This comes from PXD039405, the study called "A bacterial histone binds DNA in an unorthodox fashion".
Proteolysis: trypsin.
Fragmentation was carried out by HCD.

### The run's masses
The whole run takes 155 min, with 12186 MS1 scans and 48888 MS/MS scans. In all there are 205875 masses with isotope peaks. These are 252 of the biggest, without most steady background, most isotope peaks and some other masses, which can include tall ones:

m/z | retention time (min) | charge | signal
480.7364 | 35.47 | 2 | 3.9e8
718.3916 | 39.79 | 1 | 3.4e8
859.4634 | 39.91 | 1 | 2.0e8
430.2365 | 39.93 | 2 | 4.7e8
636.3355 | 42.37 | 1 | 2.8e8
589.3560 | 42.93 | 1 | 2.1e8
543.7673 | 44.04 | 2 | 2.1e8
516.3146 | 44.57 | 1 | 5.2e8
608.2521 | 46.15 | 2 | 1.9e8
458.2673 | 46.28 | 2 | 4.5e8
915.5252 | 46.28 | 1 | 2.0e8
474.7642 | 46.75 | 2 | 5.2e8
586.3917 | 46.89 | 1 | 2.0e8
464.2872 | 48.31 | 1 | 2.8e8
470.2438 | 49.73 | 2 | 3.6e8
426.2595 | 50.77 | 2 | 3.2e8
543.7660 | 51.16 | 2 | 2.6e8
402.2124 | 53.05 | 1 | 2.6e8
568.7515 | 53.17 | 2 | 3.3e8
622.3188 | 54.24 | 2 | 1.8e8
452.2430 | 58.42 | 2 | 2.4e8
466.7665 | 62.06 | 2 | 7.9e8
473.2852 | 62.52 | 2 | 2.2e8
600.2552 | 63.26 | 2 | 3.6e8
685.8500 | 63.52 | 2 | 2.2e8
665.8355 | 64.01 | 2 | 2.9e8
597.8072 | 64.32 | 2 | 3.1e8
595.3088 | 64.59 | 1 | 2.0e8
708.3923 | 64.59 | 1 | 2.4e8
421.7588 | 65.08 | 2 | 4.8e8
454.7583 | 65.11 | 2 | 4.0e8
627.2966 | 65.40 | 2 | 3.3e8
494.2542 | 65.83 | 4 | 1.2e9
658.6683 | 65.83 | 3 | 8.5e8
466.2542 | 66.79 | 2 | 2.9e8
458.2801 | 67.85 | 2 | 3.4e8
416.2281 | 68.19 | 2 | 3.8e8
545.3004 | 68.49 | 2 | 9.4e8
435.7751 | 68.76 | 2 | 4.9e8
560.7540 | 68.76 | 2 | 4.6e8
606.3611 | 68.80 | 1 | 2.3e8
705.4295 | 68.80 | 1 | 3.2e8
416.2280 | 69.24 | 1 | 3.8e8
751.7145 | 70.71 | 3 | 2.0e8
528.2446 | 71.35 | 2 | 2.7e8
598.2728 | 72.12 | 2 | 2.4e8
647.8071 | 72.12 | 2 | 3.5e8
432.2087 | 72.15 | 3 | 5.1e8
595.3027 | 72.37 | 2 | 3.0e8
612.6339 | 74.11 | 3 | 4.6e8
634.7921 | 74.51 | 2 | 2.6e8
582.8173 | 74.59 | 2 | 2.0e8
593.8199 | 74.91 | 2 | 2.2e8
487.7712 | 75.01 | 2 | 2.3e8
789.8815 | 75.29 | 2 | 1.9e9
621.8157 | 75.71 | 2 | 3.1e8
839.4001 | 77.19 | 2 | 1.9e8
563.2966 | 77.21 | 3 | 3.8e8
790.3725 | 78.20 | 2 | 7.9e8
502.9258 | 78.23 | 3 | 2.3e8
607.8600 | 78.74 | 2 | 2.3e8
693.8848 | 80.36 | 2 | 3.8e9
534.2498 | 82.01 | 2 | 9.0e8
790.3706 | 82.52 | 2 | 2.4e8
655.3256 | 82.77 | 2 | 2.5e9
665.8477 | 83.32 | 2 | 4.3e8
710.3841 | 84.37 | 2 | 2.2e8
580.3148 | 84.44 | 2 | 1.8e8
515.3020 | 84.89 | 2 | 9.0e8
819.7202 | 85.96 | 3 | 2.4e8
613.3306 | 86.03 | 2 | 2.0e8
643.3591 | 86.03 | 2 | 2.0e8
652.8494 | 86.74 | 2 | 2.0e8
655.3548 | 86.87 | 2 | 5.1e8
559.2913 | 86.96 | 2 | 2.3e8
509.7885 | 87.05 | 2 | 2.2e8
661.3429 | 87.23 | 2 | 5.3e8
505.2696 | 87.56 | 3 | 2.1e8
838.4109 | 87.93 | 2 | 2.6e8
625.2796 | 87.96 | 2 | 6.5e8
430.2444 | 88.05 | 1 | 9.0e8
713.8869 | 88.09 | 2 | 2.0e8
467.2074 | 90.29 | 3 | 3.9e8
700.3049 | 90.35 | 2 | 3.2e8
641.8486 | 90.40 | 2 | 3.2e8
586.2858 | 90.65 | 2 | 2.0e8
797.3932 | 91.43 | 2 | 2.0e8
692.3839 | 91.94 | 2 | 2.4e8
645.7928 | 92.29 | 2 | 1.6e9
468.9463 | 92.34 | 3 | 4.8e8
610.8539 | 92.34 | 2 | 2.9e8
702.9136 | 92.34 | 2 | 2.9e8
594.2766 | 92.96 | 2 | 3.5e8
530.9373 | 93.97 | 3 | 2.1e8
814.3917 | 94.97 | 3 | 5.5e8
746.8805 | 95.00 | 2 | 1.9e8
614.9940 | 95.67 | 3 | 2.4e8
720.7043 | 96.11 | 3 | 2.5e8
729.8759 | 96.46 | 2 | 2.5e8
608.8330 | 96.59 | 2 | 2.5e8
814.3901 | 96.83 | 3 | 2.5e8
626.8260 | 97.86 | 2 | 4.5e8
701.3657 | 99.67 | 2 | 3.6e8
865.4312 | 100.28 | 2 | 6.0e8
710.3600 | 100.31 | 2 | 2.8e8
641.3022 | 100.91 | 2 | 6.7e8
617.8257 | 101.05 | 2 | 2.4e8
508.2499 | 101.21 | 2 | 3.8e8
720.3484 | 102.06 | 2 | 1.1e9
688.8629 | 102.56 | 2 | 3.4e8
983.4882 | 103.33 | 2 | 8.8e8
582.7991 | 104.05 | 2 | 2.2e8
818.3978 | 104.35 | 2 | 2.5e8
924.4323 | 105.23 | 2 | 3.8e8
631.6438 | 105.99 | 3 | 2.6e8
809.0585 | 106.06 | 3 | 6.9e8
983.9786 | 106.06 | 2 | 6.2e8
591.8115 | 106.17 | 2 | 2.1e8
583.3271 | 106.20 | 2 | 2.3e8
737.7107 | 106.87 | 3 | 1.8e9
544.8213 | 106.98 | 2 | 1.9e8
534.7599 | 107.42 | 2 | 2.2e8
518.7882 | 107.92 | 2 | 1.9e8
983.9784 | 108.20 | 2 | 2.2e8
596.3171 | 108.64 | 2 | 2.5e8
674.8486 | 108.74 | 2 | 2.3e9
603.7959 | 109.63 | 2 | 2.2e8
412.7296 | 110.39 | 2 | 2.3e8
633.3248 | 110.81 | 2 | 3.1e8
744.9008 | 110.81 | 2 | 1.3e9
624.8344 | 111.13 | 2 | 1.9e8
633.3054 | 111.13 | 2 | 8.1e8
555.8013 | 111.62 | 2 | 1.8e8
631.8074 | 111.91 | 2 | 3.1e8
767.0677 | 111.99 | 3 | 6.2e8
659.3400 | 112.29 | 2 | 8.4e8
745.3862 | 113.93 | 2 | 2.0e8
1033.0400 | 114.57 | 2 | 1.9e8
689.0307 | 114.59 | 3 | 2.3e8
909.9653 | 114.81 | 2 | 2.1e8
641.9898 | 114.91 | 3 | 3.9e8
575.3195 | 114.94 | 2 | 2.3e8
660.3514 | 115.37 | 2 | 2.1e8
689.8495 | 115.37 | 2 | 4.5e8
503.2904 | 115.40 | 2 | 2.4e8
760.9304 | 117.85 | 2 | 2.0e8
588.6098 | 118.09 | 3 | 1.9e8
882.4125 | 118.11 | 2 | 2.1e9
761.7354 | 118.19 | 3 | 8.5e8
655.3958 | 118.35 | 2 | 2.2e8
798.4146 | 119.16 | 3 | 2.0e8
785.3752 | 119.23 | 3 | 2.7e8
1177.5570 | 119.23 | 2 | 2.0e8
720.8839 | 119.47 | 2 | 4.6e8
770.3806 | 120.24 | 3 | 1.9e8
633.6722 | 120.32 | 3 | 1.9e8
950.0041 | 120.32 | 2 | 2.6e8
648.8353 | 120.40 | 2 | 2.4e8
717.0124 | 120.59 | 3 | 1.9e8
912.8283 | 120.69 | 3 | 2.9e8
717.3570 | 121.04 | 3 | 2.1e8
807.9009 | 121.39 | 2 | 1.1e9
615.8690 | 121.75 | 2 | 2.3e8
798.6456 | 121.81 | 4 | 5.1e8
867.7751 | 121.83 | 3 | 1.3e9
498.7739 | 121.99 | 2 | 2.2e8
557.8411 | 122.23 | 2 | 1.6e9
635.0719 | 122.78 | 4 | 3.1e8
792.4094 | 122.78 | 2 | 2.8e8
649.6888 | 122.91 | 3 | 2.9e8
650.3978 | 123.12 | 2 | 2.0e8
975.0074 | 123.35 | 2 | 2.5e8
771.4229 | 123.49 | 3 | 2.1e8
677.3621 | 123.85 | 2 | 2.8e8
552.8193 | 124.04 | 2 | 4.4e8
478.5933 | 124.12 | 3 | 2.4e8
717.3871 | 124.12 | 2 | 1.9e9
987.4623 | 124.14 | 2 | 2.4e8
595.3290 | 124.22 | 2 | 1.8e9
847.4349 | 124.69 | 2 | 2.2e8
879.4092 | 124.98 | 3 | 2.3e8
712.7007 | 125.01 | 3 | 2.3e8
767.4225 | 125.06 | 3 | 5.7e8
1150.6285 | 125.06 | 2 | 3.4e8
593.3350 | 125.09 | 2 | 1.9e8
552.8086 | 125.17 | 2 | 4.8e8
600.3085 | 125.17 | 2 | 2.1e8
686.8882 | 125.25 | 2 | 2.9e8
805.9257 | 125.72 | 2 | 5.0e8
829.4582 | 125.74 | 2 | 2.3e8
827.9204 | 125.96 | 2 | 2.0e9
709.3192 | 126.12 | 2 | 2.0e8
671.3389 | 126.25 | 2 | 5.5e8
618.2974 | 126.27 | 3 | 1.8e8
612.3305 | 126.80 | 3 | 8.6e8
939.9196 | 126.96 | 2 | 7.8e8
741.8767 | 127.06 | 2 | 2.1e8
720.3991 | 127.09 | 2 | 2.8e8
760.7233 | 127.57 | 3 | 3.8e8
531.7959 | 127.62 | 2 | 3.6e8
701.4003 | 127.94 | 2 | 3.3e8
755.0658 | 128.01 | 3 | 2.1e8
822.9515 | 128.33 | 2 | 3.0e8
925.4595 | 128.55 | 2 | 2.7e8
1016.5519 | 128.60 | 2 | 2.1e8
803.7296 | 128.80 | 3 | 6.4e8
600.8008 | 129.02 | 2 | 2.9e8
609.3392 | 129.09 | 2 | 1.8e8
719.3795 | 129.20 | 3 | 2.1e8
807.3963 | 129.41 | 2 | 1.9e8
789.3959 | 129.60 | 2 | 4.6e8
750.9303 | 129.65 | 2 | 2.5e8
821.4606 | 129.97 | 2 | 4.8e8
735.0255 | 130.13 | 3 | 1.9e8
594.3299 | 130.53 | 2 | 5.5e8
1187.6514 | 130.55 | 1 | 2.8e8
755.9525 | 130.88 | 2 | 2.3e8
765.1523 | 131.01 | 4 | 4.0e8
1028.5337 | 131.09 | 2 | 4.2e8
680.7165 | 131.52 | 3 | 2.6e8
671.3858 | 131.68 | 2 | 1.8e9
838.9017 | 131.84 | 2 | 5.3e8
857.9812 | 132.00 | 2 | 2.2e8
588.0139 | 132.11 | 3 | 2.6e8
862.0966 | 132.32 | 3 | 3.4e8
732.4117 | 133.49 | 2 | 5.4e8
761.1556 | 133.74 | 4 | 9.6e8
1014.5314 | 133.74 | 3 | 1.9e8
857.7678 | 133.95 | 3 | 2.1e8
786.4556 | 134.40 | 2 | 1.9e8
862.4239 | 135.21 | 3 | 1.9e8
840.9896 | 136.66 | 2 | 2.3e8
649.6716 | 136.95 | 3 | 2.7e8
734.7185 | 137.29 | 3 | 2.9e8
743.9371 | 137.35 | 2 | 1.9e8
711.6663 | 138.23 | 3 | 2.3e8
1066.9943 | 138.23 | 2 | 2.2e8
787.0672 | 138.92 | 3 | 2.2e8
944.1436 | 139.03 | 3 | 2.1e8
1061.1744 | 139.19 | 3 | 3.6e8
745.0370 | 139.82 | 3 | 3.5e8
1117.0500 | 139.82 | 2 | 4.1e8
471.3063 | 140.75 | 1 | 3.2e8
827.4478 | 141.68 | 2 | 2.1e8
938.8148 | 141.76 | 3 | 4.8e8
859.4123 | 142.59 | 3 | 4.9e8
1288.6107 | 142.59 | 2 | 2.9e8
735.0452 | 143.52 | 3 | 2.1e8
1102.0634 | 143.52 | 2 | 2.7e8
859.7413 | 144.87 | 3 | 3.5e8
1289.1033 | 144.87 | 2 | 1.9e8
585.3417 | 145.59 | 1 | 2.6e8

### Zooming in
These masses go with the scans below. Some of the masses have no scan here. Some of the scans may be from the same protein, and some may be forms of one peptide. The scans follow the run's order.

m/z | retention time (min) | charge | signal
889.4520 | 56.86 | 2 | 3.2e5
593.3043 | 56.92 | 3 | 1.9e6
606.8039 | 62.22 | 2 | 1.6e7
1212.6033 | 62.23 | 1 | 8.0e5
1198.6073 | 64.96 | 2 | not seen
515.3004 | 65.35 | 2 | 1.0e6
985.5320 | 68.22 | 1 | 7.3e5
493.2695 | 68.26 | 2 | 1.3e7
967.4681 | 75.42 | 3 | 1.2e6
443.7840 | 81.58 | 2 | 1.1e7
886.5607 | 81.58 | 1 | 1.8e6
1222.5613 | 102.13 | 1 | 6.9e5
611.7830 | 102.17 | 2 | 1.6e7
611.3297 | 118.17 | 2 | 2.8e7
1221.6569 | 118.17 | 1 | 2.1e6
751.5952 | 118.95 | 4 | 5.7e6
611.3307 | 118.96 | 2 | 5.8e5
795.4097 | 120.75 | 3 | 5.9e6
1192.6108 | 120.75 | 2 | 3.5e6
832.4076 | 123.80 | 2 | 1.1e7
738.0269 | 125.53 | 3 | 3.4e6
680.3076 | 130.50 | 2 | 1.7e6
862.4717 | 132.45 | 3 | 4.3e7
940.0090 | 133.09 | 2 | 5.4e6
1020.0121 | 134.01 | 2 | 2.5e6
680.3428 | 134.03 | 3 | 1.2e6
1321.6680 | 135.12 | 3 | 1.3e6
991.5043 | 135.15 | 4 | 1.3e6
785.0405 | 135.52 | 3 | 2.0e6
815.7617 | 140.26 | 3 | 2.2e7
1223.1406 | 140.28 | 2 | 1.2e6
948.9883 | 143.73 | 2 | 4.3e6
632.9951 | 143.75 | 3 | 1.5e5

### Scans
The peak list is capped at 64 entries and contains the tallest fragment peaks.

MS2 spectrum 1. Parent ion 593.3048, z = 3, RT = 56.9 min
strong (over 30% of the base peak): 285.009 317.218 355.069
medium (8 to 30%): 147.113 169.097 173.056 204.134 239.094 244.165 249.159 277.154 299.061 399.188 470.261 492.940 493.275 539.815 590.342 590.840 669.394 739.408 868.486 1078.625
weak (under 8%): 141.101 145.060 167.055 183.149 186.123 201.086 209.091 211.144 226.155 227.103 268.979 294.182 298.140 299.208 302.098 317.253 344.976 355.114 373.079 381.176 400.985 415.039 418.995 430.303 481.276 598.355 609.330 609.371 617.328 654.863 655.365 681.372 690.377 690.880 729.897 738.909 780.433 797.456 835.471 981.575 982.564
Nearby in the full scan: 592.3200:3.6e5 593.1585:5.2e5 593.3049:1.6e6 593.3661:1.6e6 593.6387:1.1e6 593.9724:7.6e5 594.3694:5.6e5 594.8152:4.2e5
Candidates:
- GDEPAETPLAQAKPEPK | confident
Protein: PilZ domain-containing protein (Bd0378, Q6MQT2)
Annotated peaks: 145.060 [a2]; 147.113 [y1]; 173.056 [b2]; 226.155 [y2-H2O]; 244.165 [y2]; 298.140 [internal-EPA]; 302.098 [b3]; 399.188 [internal-PAET]; 470.261 [y4]; 481.276 [internal-PLAQA]; 492.940 [y14+++]; 493.275 [y14+++ isotope]; 539.815 [y10++]; 590.342 [y11++]; 590.840 [y11++ isotope]; 598.355 [y5]; 609.371 [internal-PLAQAK]; 654.863 [y12++]; 669.394 [y6]; 681.372 [y13-H2O++]; 690.377 [y13++]; 690.880 [y13++ isotope]; 729.897 [y14-H2O++]; 738.909 [y14++]; 739.408 [y14++ isotope]; 780.433 [y7-NH3]; 797.456 [y7]; 868.486 [y8]; 981.575 [y9]; 1078.625 [y10]

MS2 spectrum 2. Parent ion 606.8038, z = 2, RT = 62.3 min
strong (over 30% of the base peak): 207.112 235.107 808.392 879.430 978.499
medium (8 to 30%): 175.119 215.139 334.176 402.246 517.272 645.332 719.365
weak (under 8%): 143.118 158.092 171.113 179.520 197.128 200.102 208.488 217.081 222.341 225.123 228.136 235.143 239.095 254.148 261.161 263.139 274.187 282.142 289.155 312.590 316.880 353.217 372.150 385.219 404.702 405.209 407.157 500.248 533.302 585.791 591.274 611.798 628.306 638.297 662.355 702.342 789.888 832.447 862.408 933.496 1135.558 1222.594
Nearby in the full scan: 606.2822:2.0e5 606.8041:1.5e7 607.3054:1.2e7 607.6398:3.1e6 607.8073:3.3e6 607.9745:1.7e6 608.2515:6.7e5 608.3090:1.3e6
Candidates:
- AYVAYQDQVR | confident
Protein: PilZ domain-containing protein (Bd0378, Q6MQT2)
Annotated peaks: 143.118 [internal-VA-CO]; 158.092 [y1-NH3]; 171.113 [internal-VA]; 175.119 [y1]; 207.112 [a2]; 228.136 [internal-QV]; 235.107 [b2]; 235.143 [internal-YV-CO]; 263.139 [internal-YV]; 274.187 [y2]; 334.176 [b3]; 372.150 [internal-QDQ]; 385.219 [y3-NH3]; 402.246 [y3]; 404.702 [y6++]; 405.209 [b4]; 407.157 [internal-YQD]; 500.248 [y4-NH3]; 517.272 [y4]; 628.306 [y5-NH3]; 645.332 [y5]; 808.392 [y6]; 862.408 [y7-NH3]; 879.430 [y7]; 978.499 [y8]

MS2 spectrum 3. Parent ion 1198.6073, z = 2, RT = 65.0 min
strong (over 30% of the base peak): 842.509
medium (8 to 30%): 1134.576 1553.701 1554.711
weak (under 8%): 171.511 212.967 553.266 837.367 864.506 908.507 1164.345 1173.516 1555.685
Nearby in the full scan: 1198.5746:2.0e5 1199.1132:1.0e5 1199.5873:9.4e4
Candidates: not identified

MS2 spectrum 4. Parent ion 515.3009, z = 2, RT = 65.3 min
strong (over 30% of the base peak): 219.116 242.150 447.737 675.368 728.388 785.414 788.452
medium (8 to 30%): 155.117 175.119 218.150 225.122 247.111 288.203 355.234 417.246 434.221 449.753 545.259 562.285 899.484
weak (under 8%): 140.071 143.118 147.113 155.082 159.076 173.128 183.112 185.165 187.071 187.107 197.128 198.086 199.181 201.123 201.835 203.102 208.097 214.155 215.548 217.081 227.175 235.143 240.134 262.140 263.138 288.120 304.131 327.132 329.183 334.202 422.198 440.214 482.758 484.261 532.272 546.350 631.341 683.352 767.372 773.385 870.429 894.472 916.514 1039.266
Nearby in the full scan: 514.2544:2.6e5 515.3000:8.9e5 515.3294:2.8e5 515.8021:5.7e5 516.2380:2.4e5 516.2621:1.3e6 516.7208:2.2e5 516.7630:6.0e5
Candidates:
- IQILQSEAK | confident
Protein: DUF4423 domain-containing protein (Bd1537, Q6MMT6)
Annotated peaks: 147.113 [y1]; 199.181 [internal-IL-CO]; 201.123 [y2-NH3]; 214.155 [a2]; 217.081 [internal-SE]; 218.150 [y2]; 225.122 [b2-NH3]; 227.175 [internal-IL]; 242.150 [b2]; 288.120 [internal-SEA]; 329.183 [y3-H2O]; 355.234 [b3]; 434.221 [y4]; 449.753 [y8-H2O++]; 545.259 [y5-NH3]; 562.285 [y5]; 675.368 [y6]; 788.452 [y7]; 899.484 [y8-NH3]; 916.514 [y8]
Probably mixed in: M[+15.9949]VGPVDEIR (2+, m/z 516.26): 175.119 [y1]; 247.111 [b2]; 288.203 [y2]; 304.131 [b3]; 417.246 [y3]; 532.272 [y4]; 631.341 [y5]; 728.388 [y6]; 785.414 [y7]

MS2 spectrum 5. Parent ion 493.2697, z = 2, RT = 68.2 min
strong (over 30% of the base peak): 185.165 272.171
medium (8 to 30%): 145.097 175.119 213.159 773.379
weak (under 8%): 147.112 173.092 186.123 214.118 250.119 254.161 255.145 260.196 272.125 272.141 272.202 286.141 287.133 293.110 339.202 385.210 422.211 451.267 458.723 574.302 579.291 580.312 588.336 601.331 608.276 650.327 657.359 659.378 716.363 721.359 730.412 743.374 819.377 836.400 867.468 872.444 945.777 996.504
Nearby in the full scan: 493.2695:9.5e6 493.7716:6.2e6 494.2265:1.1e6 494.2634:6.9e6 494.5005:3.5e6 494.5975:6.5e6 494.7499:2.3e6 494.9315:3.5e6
Candidates:
- IVGDLTDPR | confident
Protein: PilZ domain-containing protein (Bd0378, Q6MQT2)
Annotated peaks: 175.119 [y1]; 185.165 [a2]; 213.159 [b2]; 254.161 [y2-H2O]; 255.145 [y2-NH3]; 272.125 [internal-VGD]; 272.171 [y2]; 286.141 [internal-GDL]; 385.210 [b4]; 601.331 [y5]; 716.363 [y6]; 773.379 [y7]; 872.444 [y8]
Probably mixed in: TANVVEHAAAAADLK (3+, m/z 494.26): 147.112 [y1]; 173.092 [b2]; 260.196 [y2]; 287.133 [b3]; 588.336 [y6]; 730.412 [y8]; 867.468 [y9]

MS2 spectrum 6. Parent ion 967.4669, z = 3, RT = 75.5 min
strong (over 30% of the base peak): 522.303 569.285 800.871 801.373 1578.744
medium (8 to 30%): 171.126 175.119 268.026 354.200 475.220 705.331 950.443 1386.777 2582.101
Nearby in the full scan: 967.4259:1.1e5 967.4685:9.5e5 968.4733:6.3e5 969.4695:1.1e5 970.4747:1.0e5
Candidates: unknown

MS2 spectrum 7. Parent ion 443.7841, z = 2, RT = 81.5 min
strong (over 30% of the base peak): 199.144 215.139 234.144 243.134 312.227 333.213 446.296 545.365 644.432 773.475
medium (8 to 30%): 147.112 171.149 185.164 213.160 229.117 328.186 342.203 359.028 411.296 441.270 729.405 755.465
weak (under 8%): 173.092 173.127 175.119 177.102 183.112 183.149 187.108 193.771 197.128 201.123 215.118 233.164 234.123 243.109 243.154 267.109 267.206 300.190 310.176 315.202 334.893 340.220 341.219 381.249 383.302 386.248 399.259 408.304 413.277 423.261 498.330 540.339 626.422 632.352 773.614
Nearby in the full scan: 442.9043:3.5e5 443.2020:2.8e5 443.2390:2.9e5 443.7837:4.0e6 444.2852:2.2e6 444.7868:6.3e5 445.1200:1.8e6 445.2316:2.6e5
Candidates:
- IEVVLVSK | confident
Protein: PilZ domain-containing protein (Bd0378, Q6MQT2)
Annotated peaks: 147.112 [y1]; 171.149 [internal-VV-CO]; 185.164 [internal-VL-CO]; 187.108 [internal-VS]; 199.144 [internal-VV]; 201.123 [internal-EV-CO]; 213.160 [internal-VL]; 215.139 [a2]; 229.117 [internal-EV]; 234.144 [y2]; 243.134 [b2]; 300.190 [internal-LVS]; 310.176 [internal-EVV-H2O]; 312.227 [internal-VVL]; 315.202 [y3-H2O]; 328.186 [internal-EVV]; 333.213 [y3]; 342.203 [b3]; 399.259 [internal-VLVS]; 411.296 [internal-VVLV]; 413.277 [a4]; 423.261 [b4-H2O]; 441.270 [b4]; 446.296 [y4]; 545.365 [y5]; 626.422 [y6-H2O]; 644.432 [y6]; 755.465 [y7-H2O]; 773.475 [y7]

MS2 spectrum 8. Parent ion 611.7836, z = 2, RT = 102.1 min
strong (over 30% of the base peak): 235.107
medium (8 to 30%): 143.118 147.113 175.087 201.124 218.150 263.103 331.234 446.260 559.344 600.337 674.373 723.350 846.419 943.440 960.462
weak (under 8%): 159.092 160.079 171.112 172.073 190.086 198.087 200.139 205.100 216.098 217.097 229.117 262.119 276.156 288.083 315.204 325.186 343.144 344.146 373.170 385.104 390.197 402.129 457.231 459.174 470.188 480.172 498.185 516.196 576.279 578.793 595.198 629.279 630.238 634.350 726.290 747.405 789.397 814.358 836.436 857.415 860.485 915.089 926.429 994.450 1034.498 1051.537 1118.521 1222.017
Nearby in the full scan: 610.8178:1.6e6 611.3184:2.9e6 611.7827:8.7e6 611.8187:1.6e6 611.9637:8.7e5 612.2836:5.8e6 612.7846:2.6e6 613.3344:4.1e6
Candidates:
- DFNGDDLDLAK | confident
Protein: PilZ domain-containing protein (Bd0378, Q6MQT2)
Annotated peaks: 147.113 [y1]; 172.073 [internal-NG]; 200.139 [y2-H2O]; 201.124 [y2-NH3]; 218.150 [y2]; 229.117 [internal-DL]; 235.107 [a2]; 262.119 [internal-FN]; 263.103 [b2]; 288.083 [internal-GDD]; 331.234 [y3]; 344.146 [internal-DDL]; 446.260 [y4]; 457.231 [internal-DLDL]; 459.174 [internal-DDLD]; 559.344 [y5]; 674.373 [y6]; 789.397 [y7]; 846.419 [y8]; 943.440 [y9-NH3]; 960.462 [y9]

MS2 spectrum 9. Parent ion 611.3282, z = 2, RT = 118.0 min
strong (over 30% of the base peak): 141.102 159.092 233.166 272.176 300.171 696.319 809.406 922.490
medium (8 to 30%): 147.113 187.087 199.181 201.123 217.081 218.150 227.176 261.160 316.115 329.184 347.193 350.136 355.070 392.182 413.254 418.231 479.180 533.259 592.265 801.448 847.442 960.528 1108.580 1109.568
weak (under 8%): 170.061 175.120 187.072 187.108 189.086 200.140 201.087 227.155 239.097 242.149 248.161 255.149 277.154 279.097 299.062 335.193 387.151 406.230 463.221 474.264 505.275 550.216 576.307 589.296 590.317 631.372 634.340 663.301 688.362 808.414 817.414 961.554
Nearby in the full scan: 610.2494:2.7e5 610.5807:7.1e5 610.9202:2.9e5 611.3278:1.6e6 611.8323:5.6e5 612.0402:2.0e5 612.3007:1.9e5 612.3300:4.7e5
Candidates:
- IWIIYDAEAK | confident
Protein: PilZ domain-containing protein (Bd0378, Q6MQT2)
Annotated peaks: 147.113 [y1]; 159.092 [imm(W)]; 187.072 [internal-DA]; 199.181 [internal-II-CO]; 200.140 [y2-H2O]; 201.087 [internal-AE]; 201.123 [y2-NH3]; 218.150 [y2]; 227.176 [internal-II]; 272.176 [a2]; 277.154 [internal-IY]; 279.097 [internal-YD]; 300.171 [b2]; 316.115 [internal-DAE]; 329.184 [y3-H2O]; 347.193 [y3]; 350.136 [internal-YDA]; 387.151 [internal-DAEA]; 392.182 [internal-IYD]; 413.254 [b3]; 418.231 [y4]; 463.221 [internal-IYDA]; 479.180 [internal-YDAE]; 533.259 [y5]; 696.319 [y6]; 809.406 [y7]; 922.490 [y8]

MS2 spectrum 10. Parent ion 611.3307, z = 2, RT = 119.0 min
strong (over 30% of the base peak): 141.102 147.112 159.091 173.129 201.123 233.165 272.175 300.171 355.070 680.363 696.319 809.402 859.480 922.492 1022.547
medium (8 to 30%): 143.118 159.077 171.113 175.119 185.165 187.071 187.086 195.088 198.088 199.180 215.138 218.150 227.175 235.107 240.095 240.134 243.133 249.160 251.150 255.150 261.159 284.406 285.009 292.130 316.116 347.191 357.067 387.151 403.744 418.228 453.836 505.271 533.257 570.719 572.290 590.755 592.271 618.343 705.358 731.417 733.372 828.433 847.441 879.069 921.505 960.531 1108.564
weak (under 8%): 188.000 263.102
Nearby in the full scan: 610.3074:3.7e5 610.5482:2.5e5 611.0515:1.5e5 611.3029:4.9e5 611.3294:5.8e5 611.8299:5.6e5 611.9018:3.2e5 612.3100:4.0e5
The same precursor as scan 9. The peaks in common include that scan's y1, y2, y3, y4, y5, y6, y7 and y8.
Candidates:
- IWIIYDAEAK | confident
Protein: PilZ domain-containing protein (Bd0378, Q6MQT2)
Annotated peaks: 147.112 [y1]; 159.091 [imm(W)]; 201.123 [y2-NH3]; 218.150 [y2]; 272.175 [a2]; 300.171 [b2]; 316.116 [internal-DAE]; 347.191 [y3]; 387.151 [internal-DAEA]; 418.228 [y4]; 533.257 [y5]; 696.319 [y6]; 809.402 [y7]; 922.492 [y8]; 1108.564 [y9]

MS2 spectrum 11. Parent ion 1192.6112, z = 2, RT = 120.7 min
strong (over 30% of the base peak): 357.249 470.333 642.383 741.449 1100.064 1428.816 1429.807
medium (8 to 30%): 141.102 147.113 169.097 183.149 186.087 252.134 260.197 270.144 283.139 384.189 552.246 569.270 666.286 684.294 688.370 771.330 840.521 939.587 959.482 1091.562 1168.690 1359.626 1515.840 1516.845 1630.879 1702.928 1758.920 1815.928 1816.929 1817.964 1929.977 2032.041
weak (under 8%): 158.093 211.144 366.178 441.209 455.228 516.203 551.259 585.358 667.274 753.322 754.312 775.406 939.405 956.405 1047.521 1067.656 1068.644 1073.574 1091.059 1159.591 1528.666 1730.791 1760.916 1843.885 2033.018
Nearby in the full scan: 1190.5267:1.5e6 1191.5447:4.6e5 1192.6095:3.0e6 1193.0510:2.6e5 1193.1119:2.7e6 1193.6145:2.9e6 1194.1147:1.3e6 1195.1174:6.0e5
Candidates:
- NAPATNGGADSPYTQVVVGDIPLK | probable
Protein: PilZ domain-containing protein (Bd0378, Q6MQT2)
Annotated peaks: 141.102 [internal-AP-CO]; 147.113 [y1]; 158.093 [a2]; 169.097 [internal-AP]; 183.149 [internal-IP-CO]; 186.087 [b2]; 211.144 [internal-IP]; 252.134 [internal-PAT-H2O]; 260.197 [y2]; 270.144 [internal-PAT]; 283.139 [b3]; 357.249 [y3]; 384.189 [internal-PATN]; 441.209 [internal-PATNG]; 455.228 [b5]; 470.333 [y4]; 551.259 [b6-H2O]; 552.246 [b6-NH3]; 569.270 [b6]; 585.358 [y5]; 642.383 [y6]; 666.286 [b8-NH3]; 688.370 [internal-PYTQVV]; 741.449 [y7]; 840.521 [y8]; 939.587 [y9]; 956.405 [b11]; 1067.656 [y10]; 1091.059 [y22-H2O++]; 1091.562 [y22-NH3++]; 1100.064 [y22++]; 1168.690 [y11]; 1428.816 [y13]; 1429.807 [y13 isotope]; 1515.840 [y14]; 1516.845 [y14 isotope]; 1630.879 [y15]; 1758.920 [y17]; 1815.928 [y18]; 1816.929 [y18 isotope]; 1929.977 [y19]

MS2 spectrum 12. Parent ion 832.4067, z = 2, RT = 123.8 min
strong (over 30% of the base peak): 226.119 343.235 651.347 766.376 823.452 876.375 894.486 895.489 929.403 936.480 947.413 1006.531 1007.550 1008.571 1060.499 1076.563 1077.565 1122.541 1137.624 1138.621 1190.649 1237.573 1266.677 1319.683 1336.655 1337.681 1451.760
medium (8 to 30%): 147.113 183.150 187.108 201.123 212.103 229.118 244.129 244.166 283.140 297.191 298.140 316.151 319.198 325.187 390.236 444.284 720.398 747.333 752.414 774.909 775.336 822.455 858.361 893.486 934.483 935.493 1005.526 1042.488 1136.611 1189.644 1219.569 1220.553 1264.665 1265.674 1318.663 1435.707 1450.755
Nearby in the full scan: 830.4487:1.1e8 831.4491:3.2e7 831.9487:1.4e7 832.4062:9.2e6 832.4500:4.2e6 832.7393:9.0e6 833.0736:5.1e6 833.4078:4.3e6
Candidates:
- DISLSGTM[+15.9949]LEDEIPK | probable
Protein: PilZ domain-containing protein (Bd0378, Q6MQT2)
Annotated peaks: 147.113 [y1]; 201.123 [a2]; 229.118 [b2]; 244.166 [y2]; 298.140 [b3-H2O]; 316.151 [b3]; 766.376 [y14-NH3++]; 774.909 [y14++]; 1435.707 [y13]

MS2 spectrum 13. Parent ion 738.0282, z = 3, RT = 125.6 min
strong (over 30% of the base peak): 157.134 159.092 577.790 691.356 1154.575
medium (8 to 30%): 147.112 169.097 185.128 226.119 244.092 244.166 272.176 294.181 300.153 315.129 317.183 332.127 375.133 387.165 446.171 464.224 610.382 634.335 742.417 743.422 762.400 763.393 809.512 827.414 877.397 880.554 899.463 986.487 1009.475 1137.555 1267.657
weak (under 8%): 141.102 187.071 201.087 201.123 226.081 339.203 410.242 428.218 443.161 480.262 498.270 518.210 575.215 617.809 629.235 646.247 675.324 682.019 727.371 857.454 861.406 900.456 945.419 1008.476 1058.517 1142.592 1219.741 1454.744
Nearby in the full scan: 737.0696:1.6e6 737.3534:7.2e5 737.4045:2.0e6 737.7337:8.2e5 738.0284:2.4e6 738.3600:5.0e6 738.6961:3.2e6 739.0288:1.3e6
Candidates:
- IADQMAEWLPASHAPNWFK | confident
Protein: Hypothetical Membrane Spanning Protein (Bd0592, Q6MQ88)
Annotated peaks: 141.102 [internal-PA-CO]; 147.112 [y1]; 157.134 [a2]; 159.092 [imm(W)]; 169.097 [internal-PA]; 185.128 [b2]; 187.071 [internal-AD]; 201.087 [internal-AE]; 244.092 [internal-DQ]; 294.181 [y2]; 300.153 [b3]; 315.129 [internal-ADQ]; 332.127 [internal-MAE]; 375.133 [internal-DQM]; 387.165 [internal-AEW]; 428.218 [b4]; 446.171 [internal-ADQM]; 464.224 [internal-PASHA]; 480.262 [y3]; 518.210 [internal-MAEW]; 577.790 [y10++]; 634.335 [y11++]; 691.356 [y5]; 727.371 [y12++]; 762.400 [y6]; 827.414 [y14++]; 899.463 [y7]; 945.419 [b8]; 986.487 [y8]; 1058.517 [b9]; 1137.555 [b10-H2O]; 1154.575 [y10]; 1267.657 [y11]

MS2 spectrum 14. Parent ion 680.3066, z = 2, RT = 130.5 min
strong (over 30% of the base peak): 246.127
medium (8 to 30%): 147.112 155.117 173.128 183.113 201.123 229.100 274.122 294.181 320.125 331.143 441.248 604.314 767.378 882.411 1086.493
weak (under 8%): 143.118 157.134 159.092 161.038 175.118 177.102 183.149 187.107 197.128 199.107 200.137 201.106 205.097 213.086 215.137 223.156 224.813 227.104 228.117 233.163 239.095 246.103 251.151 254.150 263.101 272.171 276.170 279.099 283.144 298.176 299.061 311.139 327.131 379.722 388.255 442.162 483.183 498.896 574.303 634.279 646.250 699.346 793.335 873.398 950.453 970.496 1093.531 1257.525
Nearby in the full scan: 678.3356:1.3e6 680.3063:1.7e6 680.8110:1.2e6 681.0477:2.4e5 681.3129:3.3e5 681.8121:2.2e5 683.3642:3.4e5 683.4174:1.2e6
Candidates:
- C[+57.0215]LGFDYYFFK | confident
Protein: Hypothetical Membrane Spanning Protein (Bd0592, Q6MQ88)
Annotated peaks: 147.112 [y1]; 177.102 [internal-GF-CO]; 205.097 [internal-GF]; 246.127 [a2]; 263.101 [internal-FD]; 274.122 [b2]; 276.170 [y2-H2O]; 279.099 [internal-DY]; 283.144 [internal-YF-CO]; 294.181 [y2]; 311.139 [internal-YF]; 320.125 [internal-GFD]; 327.131 [internal-YY]; 331.143 [b3]; 441.248 [y3]; 442.162 [internal-DYY]; 604.314 [y4]; 767.378 [y5]; 882.411 [y6]; 1086.493 [y8]

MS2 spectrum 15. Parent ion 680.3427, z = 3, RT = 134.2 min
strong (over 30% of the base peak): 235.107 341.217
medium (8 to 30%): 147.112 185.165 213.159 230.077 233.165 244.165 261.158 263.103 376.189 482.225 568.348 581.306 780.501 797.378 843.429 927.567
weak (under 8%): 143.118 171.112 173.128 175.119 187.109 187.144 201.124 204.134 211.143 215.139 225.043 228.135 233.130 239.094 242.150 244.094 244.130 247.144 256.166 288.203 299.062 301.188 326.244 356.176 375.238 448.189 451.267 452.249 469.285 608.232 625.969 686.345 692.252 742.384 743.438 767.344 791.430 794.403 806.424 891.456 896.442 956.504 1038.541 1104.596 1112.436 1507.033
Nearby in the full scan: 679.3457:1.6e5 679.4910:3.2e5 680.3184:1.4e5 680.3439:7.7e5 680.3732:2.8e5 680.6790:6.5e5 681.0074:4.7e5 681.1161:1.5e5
Candidates:
- DFLESDQNYFVIVQPPK | confident
Protein: PilZ domain-containing protein (Bd0378, Q6MQT2)
Annotated peaks: 147.112 [y1]; 171.112 [y3++]; 185.165 [internal-VI-CO]; 213.159 [internal-VI]; 228.135 [internal-VQ]; 233.165 [internal-FL-CO]; 235.107 [a2]; 244.094 [internal-DQ]; 244.165 [y2]; 247.144 [internal-FV]; 261.158 [internal-FL]; 263.103 [b2]; 341.217 [y3]; 376.189 [b3]; 451.267 [y4-H2O]; 452.249 [y4-NH3]; 469.285 [y4]; 568.348 [y5]; 780.501 [y7]; 927.567 [y8]; 1112.436 [b9]

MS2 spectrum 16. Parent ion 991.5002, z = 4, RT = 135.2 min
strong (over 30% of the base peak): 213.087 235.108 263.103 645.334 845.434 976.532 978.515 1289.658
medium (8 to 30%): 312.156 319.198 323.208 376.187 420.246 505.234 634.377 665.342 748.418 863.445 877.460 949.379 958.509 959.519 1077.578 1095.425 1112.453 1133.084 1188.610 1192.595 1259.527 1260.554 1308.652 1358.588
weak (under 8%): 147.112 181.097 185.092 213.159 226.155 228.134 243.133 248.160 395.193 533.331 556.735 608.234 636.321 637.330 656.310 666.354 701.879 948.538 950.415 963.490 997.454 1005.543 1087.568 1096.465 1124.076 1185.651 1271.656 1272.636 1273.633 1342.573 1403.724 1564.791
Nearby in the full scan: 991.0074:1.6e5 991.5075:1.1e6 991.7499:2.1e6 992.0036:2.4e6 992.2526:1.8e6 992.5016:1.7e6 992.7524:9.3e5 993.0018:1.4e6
Compared with scan 15, the neutral mass is about 1923.97 Da heavier. Recurring here: scan 15's b2, b3, b9 and y1. Moved by the same mass, divided by the ion's charge: that scan's y3++ to 1133.084 (y22++ here).
Candidates:
- DFLESDQNYFVIVQPPKPGGMPTLPDVTENTLTATK | confident
Protein: PilZ domain-containing protein (Bd0378, Q6MQT2)
Annotated peaks: 147.112 [y1]; 185.092 [internal-PD-CO]; 213.087 [internal-PD]; 213.159 [internal-VI]; 226.155 [internal-PK]; 228.134 [internal-VQ]; 235.108 [a2]; 243.133 [internal-LE]; 248.160 [y2]; 263.103 [b2]; 312.156 [internal-PDV]; 319.198 [y3]; 323.208 [internal-PPK]; 376.187 [b3]; 420.246 [y4]; 505.234 [b4]; 533.331 [y5]; 634.377 [y6]; 636.321 [y12-H2O++]; 645.334 [y12++]; 701.879 [y13++]; 748.418 [y7]; 877.460 [y8]; 949.379 [b8]; 963.490 [y19-NH3++]; 978.515 [y9]; 1005.543 [y28+++]; 1077.578 [y10]; 1095.425 [b9-NH3]; 1112.453 [b9]; 1124.076 [y22-H2O++]; 1133.084 [y22++]; 1188.610 [y23-NH3++]; 1192.595 [y11]; 1259.527 [b10]; 1271.656 [y12-H2O]; 1272.636 [y12-NH3]; 1273.633 [y12-NH3 isotope]; 1289.658 [y12]; 1358.588 [b11]

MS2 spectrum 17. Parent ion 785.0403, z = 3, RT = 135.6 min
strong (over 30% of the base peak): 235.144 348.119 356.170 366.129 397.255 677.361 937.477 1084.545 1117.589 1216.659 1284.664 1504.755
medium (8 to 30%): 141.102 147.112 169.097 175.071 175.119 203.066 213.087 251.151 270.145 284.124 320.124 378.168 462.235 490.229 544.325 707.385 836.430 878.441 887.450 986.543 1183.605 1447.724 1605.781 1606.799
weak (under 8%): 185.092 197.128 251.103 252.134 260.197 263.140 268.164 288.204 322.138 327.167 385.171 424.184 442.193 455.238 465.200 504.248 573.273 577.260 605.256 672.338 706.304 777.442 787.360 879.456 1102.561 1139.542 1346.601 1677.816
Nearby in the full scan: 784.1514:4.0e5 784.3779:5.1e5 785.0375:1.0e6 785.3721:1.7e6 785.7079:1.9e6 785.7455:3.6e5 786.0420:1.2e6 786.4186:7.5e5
Candidates:
- DSYVDPATGYTVFTEYFHLK | confident
Protein: Uncharacterized protein (B9G79_12890, A0A1Z3NA94)
Annotated peaks: 141.102 [internal-PA-CO]; 147.112 [y1]; 169.097 [internal-PA]; 175.071 [a2]; 185.092 [internal-DP-CO]; 203.066 [b2]; 213.087 [internal-DP]; 235.144 [internal-YV-CO]; 251.103 [internal-SY]; 251.151 [internal-HL]; 252.134 [internal-PAT-H2O]; 260.197 [y2]; 263.140 [internal-YV]; 270.145 [internal-PAT]; 284.124 [internal-DPA]; 322.138 [internal-TGY]; 327.167 [internal-PATG]; 348.119 [b3-H2O]; 366.129 [b3]; 378.168 [internal-YVD]; 385.171 [internal-DPAT]; 397.255 [y3]; 465.200 [b4]; 490.229 [internal-PATGY]; 544.325 [y4]; 707.385 [y5]; 836.430 [y6]; 878.441 [y15-H2O++]; 887.450 [y15++]; 937.477 [y7]; 1084.545 [y8]; 1183.605 [y9]; 1284.664 [y10]; 1447.724 [y11]; 1504.755 [y12]; 1605.781 [y13]

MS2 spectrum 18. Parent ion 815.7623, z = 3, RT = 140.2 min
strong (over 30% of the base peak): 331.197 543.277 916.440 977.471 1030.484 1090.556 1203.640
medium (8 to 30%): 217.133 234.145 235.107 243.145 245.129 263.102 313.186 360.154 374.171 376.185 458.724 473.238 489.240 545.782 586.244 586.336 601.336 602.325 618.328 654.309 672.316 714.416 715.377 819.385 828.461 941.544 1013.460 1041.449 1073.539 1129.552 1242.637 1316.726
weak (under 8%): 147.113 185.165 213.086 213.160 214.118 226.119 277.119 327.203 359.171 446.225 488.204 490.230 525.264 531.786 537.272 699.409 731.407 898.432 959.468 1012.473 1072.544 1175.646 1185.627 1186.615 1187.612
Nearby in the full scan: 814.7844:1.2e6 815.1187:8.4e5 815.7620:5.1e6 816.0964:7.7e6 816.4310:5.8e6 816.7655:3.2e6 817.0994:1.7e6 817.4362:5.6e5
Candidates:
- DFLNKPFDLIIVNPFEPDPSK | confident
Protein: PilZ domain-containing protein (Bd0378, Q6MQT2)
Annotated peaks: 147.113 [y1]; 185.165 [internal-IV-CO]; 213.086 [internal-PD]; 213.160 [internal-IV]; 214.118 [internal-VN]; 217.133 [internal-PF-CO]; 234.145 [y2]; 235.107 [a2]; 243.145 [internal-NK]; 245.129 [internal-PF]; 263.102 [b2]; 277.119 [internal-FE]; 313.186 [y3-H2O]; 327.203 [internal-IVN]; 331.197 [y3]; 359.171 [internal-NPF]; 360.154 [internal-PFD]; 374.171 [internal-PFE]; 376.185 [b3]; 446.225 [y4]; 458.724 [y8++]; 473.238 [internal-PFDL]; 489.240 [b8++]; 490.230 [b4]; 525.264 [y5-H2O]; 537.272 [b9-NH3++]; 543.277 [y5]; 545.782 [b9++]; 602.325 [b10++]; 618.328 [b5]; 654.309 [y6-H2O]; 672.316 [y6]; 699.409 [internal-PFDLII]; 715.377 [b6]; 819.385 [y7]; 898.432 [y8-H2O]; 916.440 [y8]; 959.468 [b8-H2O]; 977.471 [b8]; 1012.473 [y9-H2O]; 1013.460 [y9-NH3]; 1030.484 [y9]; 1072.544 [b9-H2O]; 1073.539 [b9-NH3]; 1090.556 [b9]; 1129.552 [y10]; 1175.646 [a10]; 1185.627 [b10-H2O]; 1186.615 [b10-NH3]; 1187.612 [b10-NH3 isotope]; 1203.640 [b10]; 1242.637 [y11]; 1316.726 [b11]

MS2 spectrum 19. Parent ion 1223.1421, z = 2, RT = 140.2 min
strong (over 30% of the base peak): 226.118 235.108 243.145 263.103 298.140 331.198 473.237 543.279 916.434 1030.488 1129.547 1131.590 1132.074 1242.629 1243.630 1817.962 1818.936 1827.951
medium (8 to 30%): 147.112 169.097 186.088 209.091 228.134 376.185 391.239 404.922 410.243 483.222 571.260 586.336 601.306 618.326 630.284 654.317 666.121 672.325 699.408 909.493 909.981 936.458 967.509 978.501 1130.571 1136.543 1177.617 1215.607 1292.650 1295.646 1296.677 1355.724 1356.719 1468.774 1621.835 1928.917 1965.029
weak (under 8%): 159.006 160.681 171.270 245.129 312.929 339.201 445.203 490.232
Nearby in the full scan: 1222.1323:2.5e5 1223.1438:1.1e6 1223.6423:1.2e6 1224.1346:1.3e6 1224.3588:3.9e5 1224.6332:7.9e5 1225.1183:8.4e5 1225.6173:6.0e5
Same neutral mass as scan 18, at another charge and at about the same time. Shared peaks include that scan's y1, y3, y5, y6, y8, y9, y10 and y11.
Candidates:
- DFLNKPFDLIIVNPFEPDPSK | confident
Protein: PilZ domain-containing protein (Bd0378, Q6MQT2)
Annotated peaks: 147.112 [y1]; 228.134 [internal-LN]; 235.108 [a2]; 243.145 [internal-NK]; 245.129 [internal-PF]; 263.103 [b2]; 331.198 [y3]; 376.185 [b3]; 473.237 [internal-PFDL]; 490.232 [b4]; 543.279 [y5]; 601.306 [b5-NH3]; 618.326 [b5]; 654.317 [y6-H2O]; 672.325 [y6]; 699.408 [b12-H2O++]; 916.434 [y8]; 1030.488 [y9]; 1129.547 [y10]; 1242.629 [y11]; 1243.630 [y11 isotope]; 1355.724 [y12]; 1356.719 [y12 isotope]; 1827.951 [y16]

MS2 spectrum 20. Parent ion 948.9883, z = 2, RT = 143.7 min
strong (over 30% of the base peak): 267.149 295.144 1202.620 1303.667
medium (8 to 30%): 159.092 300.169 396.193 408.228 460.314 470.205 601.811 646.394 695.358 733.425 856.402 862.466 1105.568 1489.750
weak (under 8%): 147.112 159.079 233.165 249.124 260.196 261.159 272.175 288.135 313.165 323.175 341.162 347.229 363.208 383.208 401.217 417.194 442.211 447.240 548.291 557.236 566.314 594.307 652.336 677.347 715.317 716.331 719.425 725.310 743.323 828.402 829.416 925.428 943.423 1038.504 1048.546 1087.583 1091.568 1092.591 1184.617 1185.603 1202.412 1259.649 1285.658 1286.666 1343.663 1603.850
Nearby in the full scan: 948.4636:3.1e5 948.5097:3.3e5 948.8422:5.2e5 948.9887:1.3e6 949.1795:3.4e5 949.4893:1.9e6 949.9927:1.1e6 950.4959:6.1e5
Candidates:
- FFLWTPGWESWLSIK | confident
Protein: PilZ domain-containing protein (Bd0378, Q6MQT2)
Annotated peaks: 147.112 [y1]; 159.092 [imm(W)]; 233.165 [internal-FL-CO]; 260.196 [y2]; 261.159 [internal-FL]; 267.149 [a2]; 272.175 [internal-LW-CO]; 288.135 [internal-WT]; 295.144 [b2]; 300.169 [internal-LW]; 341.162 [internal-PGW]; 347.229 [y3]; 383.208 [internal-LWT-H2O]; 401.217 [internal-LWT]; 408.228 [b3]; 442.211 [internal-WTPG]; 447.240 [internal-FLW]; 460.314 [y4]; 470.205 [internal-PGWE]; 557.236 [internal-PGWES]; 566.314 [a4]; 594.307 [b4]; 601.811 [y10++]; 646.394 [y5]; 652.336 [y11++]; 677.347 [b5-H2O]; 695.358 [b5]; 733.425 [y6]; 862.466 [y7]; 1048.546 [y8]; 1105.568 [y9]; 1184.617 [y10-H2O]; 1185.603 [y10-NH3]; 1202.620 [y10]; 1285.658 [y11-H2O]; 1303.667 [y11]; 1489.750 [y12]

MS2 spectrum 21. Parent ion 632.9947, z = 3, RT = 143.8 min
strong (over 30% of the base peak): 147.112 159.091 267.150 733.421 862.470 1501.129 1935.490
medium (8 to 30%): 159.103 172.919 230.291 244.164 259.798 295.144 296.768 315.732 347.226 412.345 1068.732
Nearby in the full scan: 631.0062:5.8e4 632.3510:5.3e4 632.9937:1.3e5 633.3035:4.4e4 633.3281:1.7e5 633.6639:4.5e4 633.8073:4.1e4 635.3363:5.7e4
Same neutral mass as scan 20, at another charge and at about the same time. The peaks in common include scan 20's b2, y1, y3, y6 and y7.
Candidates:
- FFLWTPGWESWLSIK | probable
Protein: PilZ domain-containing protein (Bd0378, Q6MQT2)
Annotated peaks: 147.112 [y1]; 159.091 [imm(W)]; 267.150 [a2]; 295.144 [b2]; 347.226 [y3]; 733.421 [y6]; 862.470 [y7]

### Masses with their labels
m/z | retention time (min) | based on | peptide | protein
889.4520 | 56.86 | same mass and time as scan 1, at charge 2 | GDEPAETPLAQAKPEPK | PilZ domain-containing protein (Q6MQT2)
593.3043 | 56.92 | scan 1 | GDEPAETPLAQAKPEPK | PilZ domain-containing protein (Q6MQT2)
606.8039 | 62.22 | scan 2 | AYVAYQDQVR | PilZ domain-containing protein (Q6MQT2)
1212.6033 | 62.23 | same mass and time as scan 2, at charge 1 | AYVAYQDQVR | PilZ domain-containing protein (Q6MQT2)
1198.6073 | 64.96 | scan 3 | not assigned | -
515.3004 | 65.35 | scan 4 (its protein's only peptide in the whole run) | IQILQSEAK | DUF4423 domain-containing protein (Q6MMT6) (rests on one peptide)
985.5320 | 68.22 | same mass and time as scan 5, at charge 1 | IVGDLTDPR | PilZ domain-containing protein (Q6MQT2)
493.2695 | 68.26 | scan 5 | IVGDLTDPR | PilZ domain-containing protein (Q6MQT2)
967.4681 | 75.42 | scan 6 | not assigned | -
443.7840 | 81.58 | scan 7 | IEVVLVSK | PilZ domain-containing protein (Q6MQT2)
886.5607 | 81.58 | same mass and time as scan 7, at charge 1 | IEVVLVSK | PilZ domain-containing protein (Q6MQT2)
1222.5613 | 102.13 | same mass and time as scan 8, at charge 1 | DFNGDDLDLAK | PilZ domain-containing protein (Q6MQT2)
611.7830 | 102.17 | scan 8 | DFNGDDLDLAK | PilZ domain-containing protein (Q6MQT2)
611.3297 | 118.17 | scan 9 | IWIIYDAEAK | PilZ domain-containing protein (Q6MQT2)
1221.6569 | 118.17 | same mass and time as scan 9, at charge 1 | IWIIYDAEAK | PilZ domain-containing protein (Q6MQT2)
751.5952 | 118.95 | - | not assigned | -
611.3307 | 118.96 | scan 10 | IWIIYDAEAK | PilZ domain-containing protein (Q6MQT2)
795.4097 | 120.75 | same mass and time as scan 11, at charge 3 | NAPATNGGADSPYTQVVVGDIPLK | PilZ domain-containing protein (Q6MQT2)
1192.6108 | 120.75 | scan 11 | NAPATNGGADSPYTQVVVGDIPLK | PilZ domain-containing protein (Q6MQT2)
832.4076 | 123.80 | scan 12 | DISLSGTM[+15.9949]LEDEIPK | PilZ domain-containing protein (Q6MQT2)
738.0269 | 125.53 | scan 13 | IADQMAEWLPASHAPNWFK | Hypothetical Membrane Spanning Protein (Q6MQ88)
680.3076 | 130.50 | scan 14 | C[+57.0215]LGFDYYFFK | Hypothetical Membrane Spanning Protein (Q6MQ88)
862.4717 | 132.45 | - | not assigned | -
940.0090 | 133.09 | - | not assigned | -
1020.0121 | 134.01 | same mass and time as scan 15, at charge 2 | DFLESDQNYFVIVQPPK | PilZ domain-containing protein (Q6MQT2)
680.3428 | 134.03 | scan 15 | DFLESDQNYFVIVQPPK | PilZ domain-containing protein (Q6MQT2)
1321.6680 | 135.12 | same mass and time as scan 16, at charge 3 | DFLESDQNYFVIVQPPKPGGMPTLPDVTENTLTATK | PilZ domain-containing protein (Q6MQT2)
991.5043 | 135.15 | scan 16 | DFLESDQNYFVIVQPPKPGGMPTLPDVTENTLTATK | PilZ domain-containing protein (Q6MQT2)
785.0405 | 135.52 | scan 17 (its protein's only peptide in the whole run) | DSYVDPATGYTVFTEYFHLK | Uncharacterized protein (A0A1Z3NA94) (rests on one peptide)
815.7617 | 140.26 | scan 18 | DFLNKPFDLIIVNPFEPDPSK | PilZ domain-containing protein (Q6MQT2)
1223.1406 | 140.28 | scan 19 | DFLNKPFDLIIVNPFEPDPSK | PilZ domain-containing protein (Q6MQT2)
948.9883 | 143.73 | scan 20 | FFLWTPGWESWLSIK | PilZ domain-containing protein (Q6MQT2)
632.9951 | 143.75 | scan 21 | FFLWTPGWESWLSIK | PilZ domain-containing protein (Q6MQT2)

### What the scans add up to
- Scans 1, 2, 5, 7, 8, 9, 10, 11, 12, 15, 16, 18, 19, 20 and 21: 12 peptides of PilZ domain-containing protein (Bd0378, Q6MQT2). These scans cover residues 11-20, 46-120, 131-141, 156-172, 186-193, 203-238, 247-255 and 276-285 of its 289 residues.
- Scans 13 and 14: 2 peptides of Hypothetical Membrane Spanning Protein (Bd0592, Q6MQ88). These scans cover residues 47-65 and 144-153 of its 160 residues.